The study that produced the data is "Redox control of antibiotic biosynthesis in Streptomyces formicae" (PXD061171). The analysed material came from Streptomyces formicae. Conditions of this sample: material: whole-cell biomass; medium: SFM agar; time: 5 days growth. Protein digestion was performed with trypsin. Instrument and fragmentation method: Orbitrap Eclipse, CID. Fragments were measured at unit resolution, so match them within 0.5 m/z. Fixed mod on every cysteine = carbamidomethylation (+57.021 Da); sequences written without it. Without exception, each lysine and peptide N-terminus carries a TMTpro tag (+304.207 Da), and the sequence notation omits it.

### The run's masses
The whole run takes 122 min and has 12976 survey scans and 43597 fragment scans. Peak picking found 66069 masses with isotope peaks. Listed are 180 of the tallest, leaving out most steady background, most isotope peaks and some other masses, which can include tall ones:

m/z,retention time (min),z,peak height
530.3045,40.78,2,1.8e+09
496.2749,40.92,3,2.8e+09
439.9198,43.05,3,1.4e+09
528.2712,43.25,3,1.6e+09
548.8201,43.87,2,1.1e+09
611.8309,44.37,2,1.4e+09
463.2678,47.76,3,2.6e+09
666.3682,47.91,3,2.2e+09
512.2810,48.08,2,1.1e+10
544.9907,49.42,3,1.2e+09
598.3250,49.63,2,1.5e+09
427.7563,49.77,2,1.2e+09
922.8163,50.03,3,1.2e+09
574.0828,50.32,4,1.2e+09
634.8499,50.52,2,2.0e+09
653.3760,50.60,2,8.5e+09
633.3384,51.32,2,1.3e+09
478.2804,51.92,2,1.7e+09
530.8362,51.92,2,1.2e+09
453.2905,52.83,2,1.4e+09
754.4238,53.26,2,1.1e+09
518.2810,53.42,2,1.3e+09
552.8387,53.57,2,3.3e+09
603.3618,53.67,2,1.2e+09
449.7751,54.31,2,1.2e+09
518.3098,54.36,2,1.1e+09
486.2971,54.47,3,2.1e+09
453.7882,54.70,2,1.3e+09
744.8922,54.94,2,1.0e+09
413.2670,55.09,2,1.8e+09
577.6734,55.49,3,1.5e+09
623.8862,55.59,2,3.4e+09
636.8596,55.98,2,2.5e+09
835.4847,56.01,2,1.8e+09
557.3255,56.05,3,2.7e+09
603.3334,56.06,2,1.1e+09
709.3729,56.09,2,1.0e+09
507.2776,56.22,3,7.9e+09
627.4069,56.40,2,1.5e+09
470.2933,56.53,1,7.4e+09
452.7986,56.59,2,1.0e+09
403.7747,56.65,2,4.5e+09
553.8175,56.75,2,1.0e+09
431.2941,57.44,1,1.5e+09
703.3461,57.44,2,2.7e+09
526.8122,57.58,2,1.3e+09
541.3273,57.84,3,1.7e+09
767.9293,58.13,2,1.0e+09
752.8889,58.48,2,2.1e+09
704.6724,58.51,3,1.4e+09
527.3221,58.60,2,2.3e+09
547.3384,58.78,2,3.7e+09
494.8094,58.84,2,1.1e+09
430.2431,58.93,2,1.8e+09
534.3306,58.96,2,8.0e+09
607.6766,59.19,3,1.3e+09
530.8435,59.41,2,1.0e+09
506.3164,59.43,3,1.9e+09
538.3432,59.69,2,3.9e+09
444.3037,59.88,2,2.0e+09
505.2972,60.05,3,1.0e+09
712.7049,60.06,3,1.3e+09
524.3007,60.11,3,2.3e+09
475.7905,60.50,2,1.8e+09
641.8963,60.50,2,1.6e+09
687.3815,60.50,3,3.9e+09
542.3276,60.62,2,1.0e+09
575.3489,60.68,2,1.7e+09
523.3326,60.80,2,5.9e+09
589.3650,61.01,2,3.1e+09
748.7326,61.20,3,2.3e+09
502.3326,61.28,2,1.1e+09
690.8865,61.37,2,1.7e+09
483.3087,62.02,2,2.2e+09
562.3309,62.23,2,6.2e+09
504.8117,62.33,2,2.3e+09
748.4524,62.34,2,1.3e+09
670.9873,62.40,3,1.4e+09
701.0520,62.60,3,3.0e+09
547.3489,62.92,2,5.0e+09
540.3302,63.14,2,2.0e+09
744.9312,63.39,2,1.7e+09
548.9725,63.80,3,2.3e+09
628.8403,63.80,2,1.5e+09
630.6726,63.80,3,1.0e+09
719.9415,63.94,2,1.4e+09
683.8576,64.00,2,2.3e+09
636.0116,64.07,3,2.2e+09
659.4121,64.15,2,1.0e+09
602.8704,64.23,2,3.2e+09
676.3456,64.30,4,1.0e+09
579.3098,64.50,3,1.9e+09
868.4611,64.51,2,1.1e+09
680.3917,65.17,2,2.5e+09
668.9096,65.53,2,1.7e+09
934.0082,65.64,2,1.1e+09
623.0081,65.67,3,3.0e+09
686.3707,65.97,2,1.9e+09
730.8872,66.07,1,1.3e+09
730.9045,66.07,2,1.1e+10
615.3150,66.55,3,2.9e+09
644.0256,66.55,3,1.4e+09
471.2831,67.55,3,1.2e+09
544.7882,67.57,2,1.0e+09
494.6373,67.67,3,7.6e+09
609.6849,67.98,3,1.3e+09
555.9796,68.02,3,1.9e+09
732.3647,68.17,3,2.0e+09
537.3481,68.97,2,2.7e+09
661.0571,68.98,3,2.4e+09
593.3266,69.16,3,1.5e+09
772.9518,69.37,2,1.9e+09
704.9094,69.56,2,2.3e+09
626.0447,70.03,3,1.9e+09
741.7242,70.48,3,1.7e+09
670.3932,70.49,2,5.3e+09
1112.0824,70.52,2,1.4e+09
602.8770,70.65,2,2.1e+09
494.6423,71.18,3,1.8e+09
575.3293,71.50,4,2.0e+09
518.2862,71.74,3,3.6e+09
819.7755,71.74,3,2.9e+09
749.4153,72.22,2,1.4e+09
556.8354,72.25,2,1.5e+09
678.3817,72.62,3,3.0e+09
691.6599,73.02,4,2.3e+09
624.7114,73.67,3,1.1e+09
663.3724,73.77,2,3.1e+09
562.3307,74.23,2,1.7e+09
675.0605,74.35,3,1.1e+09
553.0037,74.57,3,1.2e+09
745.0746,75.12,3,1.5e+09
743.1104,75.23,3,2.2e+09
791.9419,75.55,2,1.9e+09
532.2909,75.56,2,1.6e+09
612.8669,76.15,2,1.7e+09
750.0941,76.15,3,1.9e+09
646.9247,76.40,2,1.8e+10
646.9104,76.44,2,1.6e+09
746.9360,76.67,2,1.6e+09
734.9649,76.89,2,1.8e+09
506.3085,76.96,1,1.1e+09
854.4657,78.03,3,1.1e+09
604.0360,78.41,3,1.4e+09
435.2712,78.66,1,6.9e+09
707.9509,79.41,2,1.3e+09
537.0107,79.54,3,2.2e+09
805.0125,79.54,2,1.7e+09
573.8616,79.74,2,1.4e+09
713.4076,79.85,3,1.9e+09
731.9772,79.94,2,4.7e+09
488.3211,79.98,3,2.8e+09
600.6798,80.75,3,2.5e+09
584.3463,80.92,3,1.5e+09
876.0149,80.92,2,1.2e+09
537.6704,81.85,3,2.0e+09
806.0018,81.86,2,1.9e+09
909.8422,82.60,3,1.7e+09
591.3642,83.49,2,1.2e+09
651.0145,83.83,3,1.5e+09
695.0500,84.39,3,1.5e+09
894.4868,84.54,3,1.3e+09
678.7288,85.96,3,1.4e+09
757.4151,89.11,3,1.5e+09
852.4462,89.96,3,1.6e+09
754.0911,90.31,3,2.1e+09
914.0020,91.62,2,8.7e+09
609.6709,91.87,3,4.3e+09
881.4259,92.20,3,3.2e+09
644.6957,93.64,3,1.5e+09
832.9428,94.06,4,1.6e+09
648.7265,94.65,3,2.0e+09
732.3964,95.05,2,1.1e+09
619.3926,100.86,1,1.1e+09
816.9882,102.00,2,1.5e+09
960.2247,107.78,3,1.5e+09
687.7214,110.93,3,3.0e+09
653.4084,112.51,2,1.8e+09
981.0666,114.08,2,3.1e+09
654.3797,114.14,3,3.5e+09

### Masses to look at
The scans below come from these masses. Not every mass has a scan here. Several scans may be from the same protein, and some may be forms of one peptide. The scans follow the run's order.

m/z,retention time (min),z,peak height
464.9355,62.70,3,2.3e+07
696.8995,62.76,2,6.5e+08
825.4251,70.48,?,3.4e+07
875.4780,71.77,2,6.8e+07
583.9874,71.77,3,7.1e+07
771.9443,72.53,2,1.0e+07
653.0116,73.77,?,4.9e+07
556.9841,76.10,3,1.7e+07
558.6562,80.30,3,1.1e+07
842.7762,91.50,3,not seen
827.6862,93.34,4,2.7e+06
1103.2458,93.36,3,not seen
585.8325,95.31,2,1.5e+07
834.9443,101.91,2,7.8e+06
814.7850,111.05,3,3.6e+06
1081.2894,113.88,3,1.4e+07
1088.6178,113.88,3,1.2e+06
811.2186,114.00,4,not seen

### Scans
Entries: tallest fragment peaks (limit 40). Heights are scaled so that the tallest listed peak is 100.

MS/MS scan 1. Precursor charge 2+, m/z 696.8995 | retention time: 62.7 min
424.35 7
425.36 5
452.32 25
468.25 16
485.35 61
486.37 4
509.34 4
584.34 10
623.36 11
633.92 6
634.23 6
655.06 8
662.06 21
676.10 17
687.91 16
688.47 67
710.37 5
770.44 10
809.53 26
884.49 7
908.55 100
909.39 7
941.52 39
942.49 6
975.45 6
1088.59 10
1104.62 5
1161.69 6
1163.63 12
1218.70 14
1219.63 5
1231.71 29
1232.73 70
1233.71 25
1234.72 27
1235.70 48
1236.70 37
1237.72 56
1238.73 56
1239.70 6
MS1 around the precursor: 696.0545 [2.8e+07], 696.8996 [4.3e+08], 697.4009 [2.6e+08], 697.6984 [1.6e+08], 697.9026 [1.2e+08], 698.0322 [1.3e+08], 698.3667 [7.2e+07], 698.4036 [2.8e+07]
Candidate: FGNSVVPVNR
Chance of being right: 99%
Annotation: 485.35 y4 | 584.34 y5 | 770.44 y7 | 884.49 y8 | 941.52 y9 | 452.32 b1 | 509.34 b2 | 623.36 b3 | 710.37 b4 | 809.53 b5 | 908.55 b6 | 1104.62 b8 | 1218.70 b9 | 468.25 y4-NH3 | 424.35 a1 | 687.91 p-H2O 2+ | 486.37 y4 M+1 | 909.39 b6 M+1 | 942.49 y9 M+1 | 1219.63 b9 M+1

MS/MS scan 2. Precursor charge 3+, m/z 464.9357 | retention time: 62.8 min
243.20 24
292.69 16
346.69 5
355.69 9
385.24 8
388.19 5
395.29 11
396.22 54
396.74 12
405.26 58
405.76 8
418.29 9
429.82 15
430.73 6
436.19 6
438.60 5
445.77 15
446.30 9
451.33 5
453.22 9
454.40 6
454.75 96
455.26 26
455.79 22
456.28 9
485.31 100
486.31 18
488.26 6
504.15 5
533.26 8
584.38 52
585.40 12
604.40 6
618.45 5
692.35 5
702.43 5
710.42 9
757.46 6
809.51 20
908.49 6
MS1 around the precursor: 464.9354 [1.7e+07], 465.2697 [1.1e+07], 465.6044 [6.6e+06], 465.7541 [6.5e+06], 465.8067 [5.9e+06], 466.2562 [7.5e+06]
The same neutral mass as scan 1, in a different charge state and at about the same time. Shared peaks include that scan's b4, b5, b6, y4 and y5.
Candidate: FGNSVVPVNR
Chance of being right: 99%
Annotation: 388.19 y3 | 485.31 y4 | 243.20 y4 2+ | 584.38 y5 | 292.69 y5 2+ | 710.42 b4 | 809.51 b5 | 405.26 b5 2+ | 908.49 b6 | 454.75 b6 2+ | 692.35 b4-H2O | 396.22 b5-H2O 2+ | 445.77 b6-H2O 2+ | 486.31 y4 M+1 | 585.40 y5 M+1

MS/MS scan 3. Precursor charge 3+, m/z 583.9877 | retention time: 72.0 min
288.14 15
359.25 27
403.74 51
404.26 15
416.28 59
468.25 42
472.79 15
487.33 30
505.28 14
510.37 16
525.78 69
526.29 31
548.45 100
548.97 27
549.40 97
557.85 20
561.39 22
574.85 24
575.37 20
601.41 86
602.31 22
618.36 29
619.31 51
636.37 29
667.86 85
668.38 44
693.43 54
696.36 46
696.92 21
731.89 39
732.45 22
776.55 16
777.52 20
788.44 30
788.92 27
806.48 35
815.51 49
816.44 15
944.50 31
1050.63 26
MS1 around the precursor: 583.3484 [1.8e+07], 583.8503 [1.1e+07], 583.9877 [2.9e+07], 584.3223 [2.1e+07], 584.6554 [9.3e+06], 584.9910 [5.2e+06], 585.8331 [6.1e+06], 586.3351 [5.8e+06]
Candidate: M[Oxidation]LAGLEDVNAGAIR
Chance of being right: 99%
Annotation: 288.14 y2 | 359.25 y3 | 416.28 y4 | 487.33 y5 | 601.41 y6 | 815.51 y8 | 944.50 y9 | 472.79 y9 2+ | 557.85 y11 2+ | 636.37 b3 | 693.43 b4 | 806.48 b5 | 1050.63 b7 | 525.78 b7 2+ | 575.37 b8 2+ | 667.86 b10 2+ | 696.36 b11 2+ | 731.89 b12 2+ | 788.92 b13 2+ | 548.97 y11-H2O 2+ | 618.36 b3-H2O | 602.31 y6 M+1 | 816.44 y8 M+1

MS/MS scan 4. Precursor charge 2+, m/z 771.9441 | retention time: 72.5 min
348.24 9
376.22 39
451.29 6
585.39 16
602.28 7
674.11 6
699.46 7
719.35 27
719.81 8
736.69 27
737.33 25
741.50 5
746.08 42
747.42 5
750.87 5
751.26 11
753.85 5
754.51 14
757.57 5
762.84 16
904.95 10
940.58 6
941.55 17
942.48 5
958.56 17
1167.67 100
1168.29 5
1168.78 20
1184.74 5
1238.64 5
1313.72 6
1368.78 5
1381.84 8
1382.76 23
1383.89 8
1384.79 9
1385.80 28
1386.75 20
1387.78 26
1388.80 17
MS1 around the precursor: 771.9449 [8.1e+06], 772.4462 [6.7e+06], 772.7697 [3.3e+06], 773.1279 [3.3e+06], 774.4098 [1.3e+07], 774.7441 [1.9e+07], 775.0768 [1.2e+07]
Candidate: APEGLSVPEALR
Chance of being right: 90%
Annotation: 585.39 y5 | 941.55 y9 | 1167.67 y11 | 376.22 b1 | 602.28 b3 | 958.56 b7 | 1184.74 b9 | 1368.78 b11 | 940.58 b7-H2O | 1238.64 b10-NH3 | 348.24 a1 | 754.51 b5-H2O or y7-NH3 | 762.84 p-H2O 2+ | 942.48 y9 M+1

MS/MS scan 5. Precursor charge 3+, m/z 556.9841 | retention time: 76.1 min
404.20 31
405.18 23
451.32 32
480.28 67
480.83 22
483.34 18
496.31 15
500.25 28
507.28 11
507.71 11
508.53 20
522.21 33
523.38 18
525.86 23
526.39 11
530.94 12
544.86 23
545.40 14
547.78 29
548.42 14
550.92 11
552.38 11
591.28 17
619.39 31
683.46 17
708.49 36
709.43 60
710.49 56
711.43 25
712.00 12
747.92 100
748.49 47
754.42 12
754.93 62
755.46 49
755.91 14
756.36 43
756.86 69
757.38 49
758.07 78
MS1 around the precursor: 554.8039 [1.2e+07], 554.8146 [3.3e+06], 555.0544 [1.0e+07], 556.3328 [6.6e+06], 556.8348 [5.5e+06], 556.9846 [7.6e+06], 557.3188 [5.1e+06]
Candidate: YLELARPFAER
Chance of being right: 98%
Annotation: 522.21 y4 | 619.39 y5 | 480.28 y8 2+ | 544.86 y9 2+ | 525.86 b6 2+ | 683.46 b9 2+ | 747.92 b10 2+

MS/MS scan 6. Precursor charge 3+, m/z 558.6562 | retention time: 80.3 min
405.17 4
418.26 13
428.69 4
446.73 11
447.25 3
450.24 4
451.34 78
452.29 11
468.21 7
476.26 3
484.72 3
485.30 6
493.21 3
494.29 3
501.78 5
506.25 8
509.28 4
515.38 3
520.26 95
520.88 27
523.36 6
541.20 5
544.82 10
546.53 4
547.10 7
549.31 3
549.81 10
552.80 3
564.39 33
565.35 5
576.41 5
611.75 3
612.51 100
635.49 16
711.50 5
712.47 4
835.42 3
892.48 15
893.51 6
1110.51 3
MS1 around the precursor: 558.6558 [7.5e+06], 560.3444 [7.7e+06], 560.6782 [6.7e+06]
Candidate: VADNMGFALK
Chance of being right: 99%
Annotation: 451.34 y1 | 564.39 y2 | 635.49 y3 | 835.42 b5 | 418.26 b5 2+ | 892.48 b6 | 446.73 b6 2+ | 520.26 b7 2+ | 1110.51 b8 | 612.51 b9 2+ | 452.29 y1 M+1 | 565.35 y2 M+1 | 893.51 b6 M+1

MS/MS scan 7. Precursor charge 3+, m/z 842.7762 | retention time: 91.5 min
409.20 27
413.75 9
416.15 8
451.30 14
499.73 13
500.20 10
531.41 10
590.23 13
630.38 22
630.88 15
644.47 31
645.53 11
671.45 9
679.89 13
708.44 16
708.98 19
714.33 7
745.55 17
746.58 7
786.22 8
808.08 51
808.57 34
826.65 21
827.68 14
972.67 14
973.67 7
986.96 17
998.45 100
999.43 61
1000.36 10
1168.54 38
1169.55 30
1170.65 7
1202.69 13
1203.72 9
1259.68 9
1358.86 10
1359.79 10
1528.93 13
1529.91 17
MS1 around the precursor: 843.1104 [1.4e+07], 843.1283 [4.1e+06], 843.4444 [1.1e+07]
Candidate: LLITVQDDGVGLPDDFDPHR
Chance of being right: 99%
Annotation: 409.20 y3 | 786.22 y6 | 451.30 y7 2+ | 998.45 y8 | 499.73 y8 2+ | 1168.54 y10 | 531.41 b2 | 644.47 b3 | 745.55 b4 | 972.67 b6 | 1202.69 b8 | 1259.68 b9 | 630.38 b9 2+ | 1358.86 b10 | 679.89 b10 2+ | 708.44 b11 2+ | 1528.93 b12 | 826.65 b5-H2O | 645.53 b3 M+1 | 746.58 b4 M+1 | 827.68 b5-H2O M+1 | 973.67 b6 M+1 | 999.43 y8 M+1 | 1169.55 y10 M+1 | 1203.72 b8 M+1 | 1359.79 b10 M+1

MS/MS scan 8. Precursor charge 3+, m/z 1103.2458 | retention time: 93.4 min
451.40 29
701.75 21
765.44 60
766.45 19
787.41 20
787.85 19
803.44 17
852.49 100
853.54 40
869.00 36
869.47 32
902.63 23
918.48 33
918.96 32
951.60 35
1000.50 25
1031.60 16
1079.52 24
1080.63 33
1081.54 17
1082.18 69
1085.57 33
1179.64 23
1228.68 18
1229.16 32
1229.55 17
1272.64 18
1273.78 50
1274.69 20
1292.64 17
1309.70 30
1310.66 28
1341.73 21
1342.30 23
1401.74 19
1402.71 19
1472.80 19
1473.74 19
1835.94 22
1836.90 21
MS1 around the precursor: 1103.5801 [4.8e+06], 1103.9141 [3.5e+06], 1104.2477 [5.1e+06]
Candidate: VSVNVVEELGADGYVYGTAEVSGEQK
Chance of being right: 90%
Annotation: 451.40 y1 | 765.44 y4 | 852.49 y5 | 951.60 y6 | 1080.63 y7 | 1309.70 y10 | 1472.80 y11 | 803.44 b5 | 902.63 b6 | 1031.60 b7 | 1273.78 b9 | 1401.74 b11 | 787.41 b13 2+ | 869.00 b14 2+ | 1835.94 b15 | 918.48 b15 2+ | 1000.50 b16 2+ | 1079.52 b18 2+ | 1228.68 b21 2+ | 1272.64 b22 2+ | 766.45 y4 M+1 | 853.54 y5 M+1 | 1081.54 y7 M+1 | 1274.69 b9 M+1 | 1310.66 y10 M+1 | 1402.71 b11 M+1 | 1473.74 y11 M+1 | 1836.90 b15 M+1

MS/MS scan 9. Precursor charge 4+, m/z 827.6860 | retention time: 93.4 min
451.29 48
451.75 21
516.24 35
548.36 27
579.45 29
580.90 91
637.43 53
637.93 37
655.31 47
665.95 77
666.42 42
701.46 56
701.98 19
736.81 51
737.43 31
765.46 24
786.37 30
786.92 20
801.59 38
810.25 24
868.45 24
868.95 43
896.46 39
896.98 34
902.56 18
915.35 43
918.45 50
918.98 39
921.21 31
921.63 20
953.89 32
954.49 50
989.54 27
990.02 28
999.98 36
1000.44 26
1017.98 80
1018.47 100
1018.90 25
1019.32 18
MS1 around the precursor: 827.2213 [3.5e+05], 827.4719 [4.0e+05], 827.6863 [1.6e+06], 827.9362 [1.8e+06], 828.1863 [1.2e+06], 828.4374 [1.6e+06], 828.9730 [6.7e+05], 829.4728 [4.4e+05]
The same neutral mass as scan 8, in a different charge state and at about the same time. Shared peaks include scan 8's b6, b14 2+, b15 2+, y1 and y4.
Candidate: VSVNVVEELGADGYVYGTAEVSGEQK
Chance of being right: 90%
Annotation: 451.29 y1 | 579.45 y2 | 765.46 y4 | 868.45 y13 2+ | 896.46 y14 2+ | 953.89 y15 2+ | 989.54 y16 2+ | 1018.47 y17 2+ | 902.56 b6 | 868.95 b14 2+ | 918.45 b15 2+ | 999.98 b16 2+ | 786.37 b5-NH3 or y12 2+

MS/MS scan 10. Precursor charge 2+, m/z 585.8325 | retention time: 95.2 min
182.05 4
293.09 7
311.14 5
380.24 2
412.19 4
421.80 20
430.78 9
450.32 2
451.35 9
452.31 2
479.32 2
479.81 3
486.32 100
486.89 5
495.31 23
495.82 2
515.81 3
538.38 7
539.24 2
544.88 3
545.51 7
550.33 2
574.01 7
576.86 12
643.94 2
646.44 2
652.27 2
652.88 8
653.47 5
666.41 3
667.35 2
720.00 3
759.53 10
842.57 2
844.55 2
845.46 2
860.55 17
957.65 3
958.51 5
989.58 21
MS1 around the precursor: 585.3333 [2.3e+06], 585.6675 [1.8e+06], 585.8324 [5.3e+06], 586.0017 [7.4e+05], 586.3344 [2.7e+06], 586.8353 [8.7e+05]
Candidate: ILDLTEY
Chance of being right: 98%
Annotation: 182.05 y1 | 311.14 y2 | 412.19 y3 | 646.44 b3 | 759.53 b4 | 860.55 b5 | 989.58 b6 | 293.09 y2-H2O | 842.57 b5-H2O | 576.86 p-H2O 2+

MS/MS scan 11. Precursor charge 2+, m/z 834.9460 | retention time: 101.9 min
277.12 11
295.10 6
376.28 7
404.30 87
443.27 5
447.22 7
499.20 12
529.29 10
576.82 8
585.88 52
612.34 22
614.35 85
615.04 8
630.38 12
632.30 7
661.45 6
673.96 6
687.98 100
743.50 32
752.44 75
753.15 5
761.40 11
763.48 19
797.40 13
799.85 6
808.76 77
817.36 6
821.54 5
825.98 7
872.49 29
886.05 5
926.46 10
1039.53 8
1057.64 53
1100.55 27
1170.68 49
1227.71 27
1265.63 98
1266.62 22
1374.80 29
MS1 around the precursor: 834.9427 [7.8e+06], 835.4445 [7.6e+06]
Candidate: VPEIEGQLGFEF
Chance of being right: 99%
Annotation: 295.10 y2 | 499.20 y4 | 612.34 y5 | 797.40 y7 | 926.46 y8 | 1039.53 y9 | 1265.63 y11 | 404.30 b1 | 630.38 b3 | 743.50 b4 | 872.49 b5 | 1057.64 b7 | 1170.68 b8 | 1227.71 b9 | 1374.80 b10 | 277.12 y2-H2O | 376.28 a1 | 825.98 p-H2O 2+ | 1266.62 y11 M+1

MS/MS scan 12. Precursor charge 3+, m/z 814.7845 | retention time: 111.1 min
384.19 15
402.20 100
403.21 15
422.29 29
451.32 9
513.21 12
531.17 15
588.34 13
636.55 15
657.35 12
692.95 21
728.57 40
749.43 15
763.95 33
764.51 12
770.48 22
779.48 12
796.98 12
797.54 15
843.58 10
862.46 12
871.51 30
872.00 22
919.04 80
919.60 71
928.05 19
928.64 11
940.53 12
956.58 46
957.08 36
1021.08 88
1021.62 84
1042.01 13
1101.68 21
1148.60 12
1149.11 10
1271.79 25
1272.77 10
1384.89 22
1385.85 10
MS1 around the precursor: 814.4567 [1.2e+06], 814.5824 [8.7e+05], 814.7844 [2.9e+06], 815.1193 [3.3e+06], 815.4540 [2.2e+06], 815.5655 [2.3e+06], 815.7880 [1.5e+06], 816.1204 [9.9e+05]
Candidate: LVDIGEAVGIIAAQSIGEPGTQ
Chance of being right: 90%
Annotation: 402.20 y4 | 531.17 y5 | 588.34 y6 | 1101.68 b8 | 1271.79 b10 | 636.55 b10 2+ | 1384.89 b11 | 692.95 b11 2+ | 728.57 b12 2+ | 763.95 b13 2+ | 871.51 b15 2+ | 928.05 b16 2+ | 956.58 b17 2+ | 1021.08 b18 2+ | 1148.60 b21 2+ | 384.19 y4-H2O | 513.21 y5-H2O | 770.48 y8-H2O | 862.46 b15-H2O 2+ | 919.04 b16-H2O 2+ | 403.21 y4 M+1 | 1272.77 b10 M+1 | 1385.85 b11 M+1

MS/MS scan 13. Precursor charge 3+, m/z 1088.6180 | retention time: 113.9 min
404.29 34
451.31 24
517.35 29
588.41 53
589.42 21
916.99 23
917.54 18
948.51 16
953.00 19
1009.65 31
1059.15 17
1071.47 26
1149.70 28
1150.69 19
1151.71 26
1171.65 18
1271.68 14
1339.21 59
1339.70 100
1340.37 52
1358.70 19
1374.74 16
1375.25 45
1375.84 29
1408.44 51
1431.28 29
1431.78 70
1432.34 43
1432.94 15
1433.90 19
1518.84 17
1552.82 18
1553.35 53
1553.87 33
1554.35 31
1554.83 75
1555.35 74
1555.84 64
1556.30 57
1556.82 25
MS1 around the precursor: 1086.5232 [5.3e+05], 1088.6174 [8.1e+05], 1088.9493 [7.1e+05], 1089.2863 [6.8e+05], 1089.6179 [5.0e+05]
Candidate: VIAPANVDLGDVLIDALVANGVEEVK, carrying a sodium ion in place of a proton (+21.982 Da) at an undetermined site
Chance of being right: 40%
Annotation: 451.31 y1 | 1149.70 y8 | 948.51 y15 2+ | 1339.21 y23 2+ | 1374.74 y24 2+ | 1431.28 y25 2+ | 404.29 b1 | 517.35 b2 | 588.41 b3 | 916.99 b15 2+ | 1552.82 y12-NH3 | 589.42 b3 M+1

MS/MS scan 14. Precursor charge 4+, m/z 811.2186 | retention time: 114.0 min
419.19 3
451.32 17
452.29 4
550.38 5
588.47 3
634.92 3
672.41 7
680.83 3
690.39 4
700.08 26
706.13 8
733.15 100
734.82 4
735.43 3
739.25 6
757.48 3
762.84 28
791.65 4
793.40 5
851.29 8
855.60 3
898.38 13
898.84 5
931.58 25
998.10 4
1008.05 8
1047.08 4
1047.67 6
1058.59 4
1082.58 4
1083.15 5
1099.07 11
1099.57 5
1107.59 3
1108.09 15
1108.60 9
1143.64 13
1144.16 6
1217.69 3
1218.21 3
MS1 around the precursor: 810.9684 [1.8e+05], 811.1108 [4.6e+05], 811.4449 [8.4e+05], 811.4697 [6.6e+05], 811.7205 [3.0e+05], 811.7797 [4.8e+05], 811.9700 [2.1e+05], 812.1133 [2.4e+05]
Candidate: VIAPANVDLGDVLIDALVANGVEEVK
Chance of being right: 60%
Annotation: 451.32 y1 | 550.38 y2 | 588.47 b3 | 1047.08 b18 2+ | 1082.58 b19 2+ | 1217.69 b22 2+ | 452.29 y1 M+1

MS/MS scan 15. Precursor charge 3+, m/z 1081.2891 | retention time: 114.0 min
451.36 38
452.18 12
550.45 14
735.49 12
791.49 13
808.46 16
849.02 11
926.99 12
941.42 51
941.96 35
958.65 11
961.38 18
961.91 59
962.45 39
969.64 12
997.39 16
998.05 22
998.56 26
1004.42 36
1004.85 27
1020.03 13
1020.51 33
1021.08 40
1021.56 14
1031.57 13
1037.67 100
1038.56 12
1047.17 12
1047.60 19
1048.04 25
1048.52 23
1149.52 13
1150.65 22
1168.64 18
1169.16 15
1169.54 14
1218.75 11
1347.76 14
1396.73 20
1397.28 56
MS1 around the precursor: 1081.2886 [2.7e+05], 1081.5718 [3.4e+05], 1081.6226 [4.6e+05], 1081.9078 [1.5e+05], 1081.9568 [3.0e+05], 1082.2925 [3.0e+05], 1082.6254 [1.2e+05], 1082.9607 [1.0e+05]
Candidate: VIAPANVDLGDVLIDALVANGVEEVK
Chance of being right: 60%
Annotation: 451.36 y1 | 550.45 y2 | 808.46 y4 | 1149.52 y8 | 969.64 b7 | 941.42 b16 2+ | 998.05 b17 2+ | 1047.60 b18 2+ | 1168.64 b21 2+ | 1396.73 b25 2+ | 791.49 b13 2+ or y4-NH3 | 452.18 y1 M+1

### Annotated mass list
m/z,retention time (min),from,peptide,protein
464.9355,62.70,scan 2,FGNSVVPVNR,"Glycerol-3-phosphate ABC transporter, ATP-binding protein UgpC (A0A291QBA0)"
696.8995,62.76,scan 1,FGNSVVPVNR,"Glycerol-3-phosphate ABC transporter, ATP-binding protein UgpC (A0A291QBA0)"
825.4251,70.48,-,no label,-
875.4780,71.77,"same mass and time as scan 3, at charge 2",M[Oxidation]LAGLEDVNAGAIR,"Glycerol-3-phosphate ABC transporter, ATP-binding protein UgpC (A0A291QBA0)"
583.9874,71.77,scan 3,M[Oxidation]LAGLEDVNAGAIR,"Glycerol-3-phosphate ABC transporter, ATP-binding protein UgpC (A0A291QBA0)"
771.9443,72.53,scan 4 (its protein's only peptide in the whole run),APEGLSVPEALR,"Transcriptional regulator, TetR family (A0A291QAC8) (rests on one peptide)"
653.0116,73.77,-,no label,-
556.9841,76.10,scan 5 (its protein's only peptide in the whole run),YLELARPFAER,glucarate dehydratase (A0A291Q806) (rests on one peptide)
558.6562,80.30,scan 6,VADNMGFALK,"Glycerol-3-phosphate ABC transporter, ATP-binding protein UgpC (A0A291QBA0)"
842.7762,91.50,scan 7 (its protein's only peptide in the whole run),LLITVQDDGVGLPDDFDPHR,histidine kinase (A0A291QG16) (rests on one peptide)
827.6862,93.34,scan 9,VSVNVVEELGADGYVYGTAEVSGEQK,"Glycerol-3-phosphate ABC transporter, ATP-binding protein UgpC (A0A291QBA0)"
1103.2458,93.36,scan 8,VSVNVVEELGADGYVYGTAEVSGEQK,"Glycerol-3-phosphate ABC transporter, ATP-binding protein UgpC (A0A291QBA0)"
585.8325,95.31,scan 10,ILDLTEY,"Glycerol-3-phosphate ABC transporter, ATP-binding protein UgpC (A0A291QBA0)"
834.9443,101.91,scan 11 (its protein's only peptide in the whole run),VPEIEGQLGFEF,rnhB (rests on one peptide)
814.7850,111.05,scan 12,LVDIGEAVGIIAAQSIGEPGTQ,rpoC
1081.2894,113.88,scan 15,VIAPANVDLGDVLIDALVANGVEEVK (uncertain),"rpoC, if the peptide is right"
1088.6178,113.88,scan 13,"VIAPANVDLGDVLIDALVANGVEEVK and a sodium ion in place of a proton (+21.982 Da), position not fixed by the fragments (only a guess)","rpoC, if the peptide is right"
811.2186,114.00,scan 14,VIAPANVDLGDVLIDALVANGVEEVK (uncertain),"rpoC, if the peptide is right"

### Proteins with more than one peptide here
- Scans 1, 2, 3, 6, 8, 9 and 10: 5 peptides of Glycerol-3-phosphate ABC transporter, ATP-binding protein UgpC (KY5_3725, A0A291QBA0). These scans cover residues 50-63, 94-103, 122-128, 255-264 and 313-338 of its 378 residues.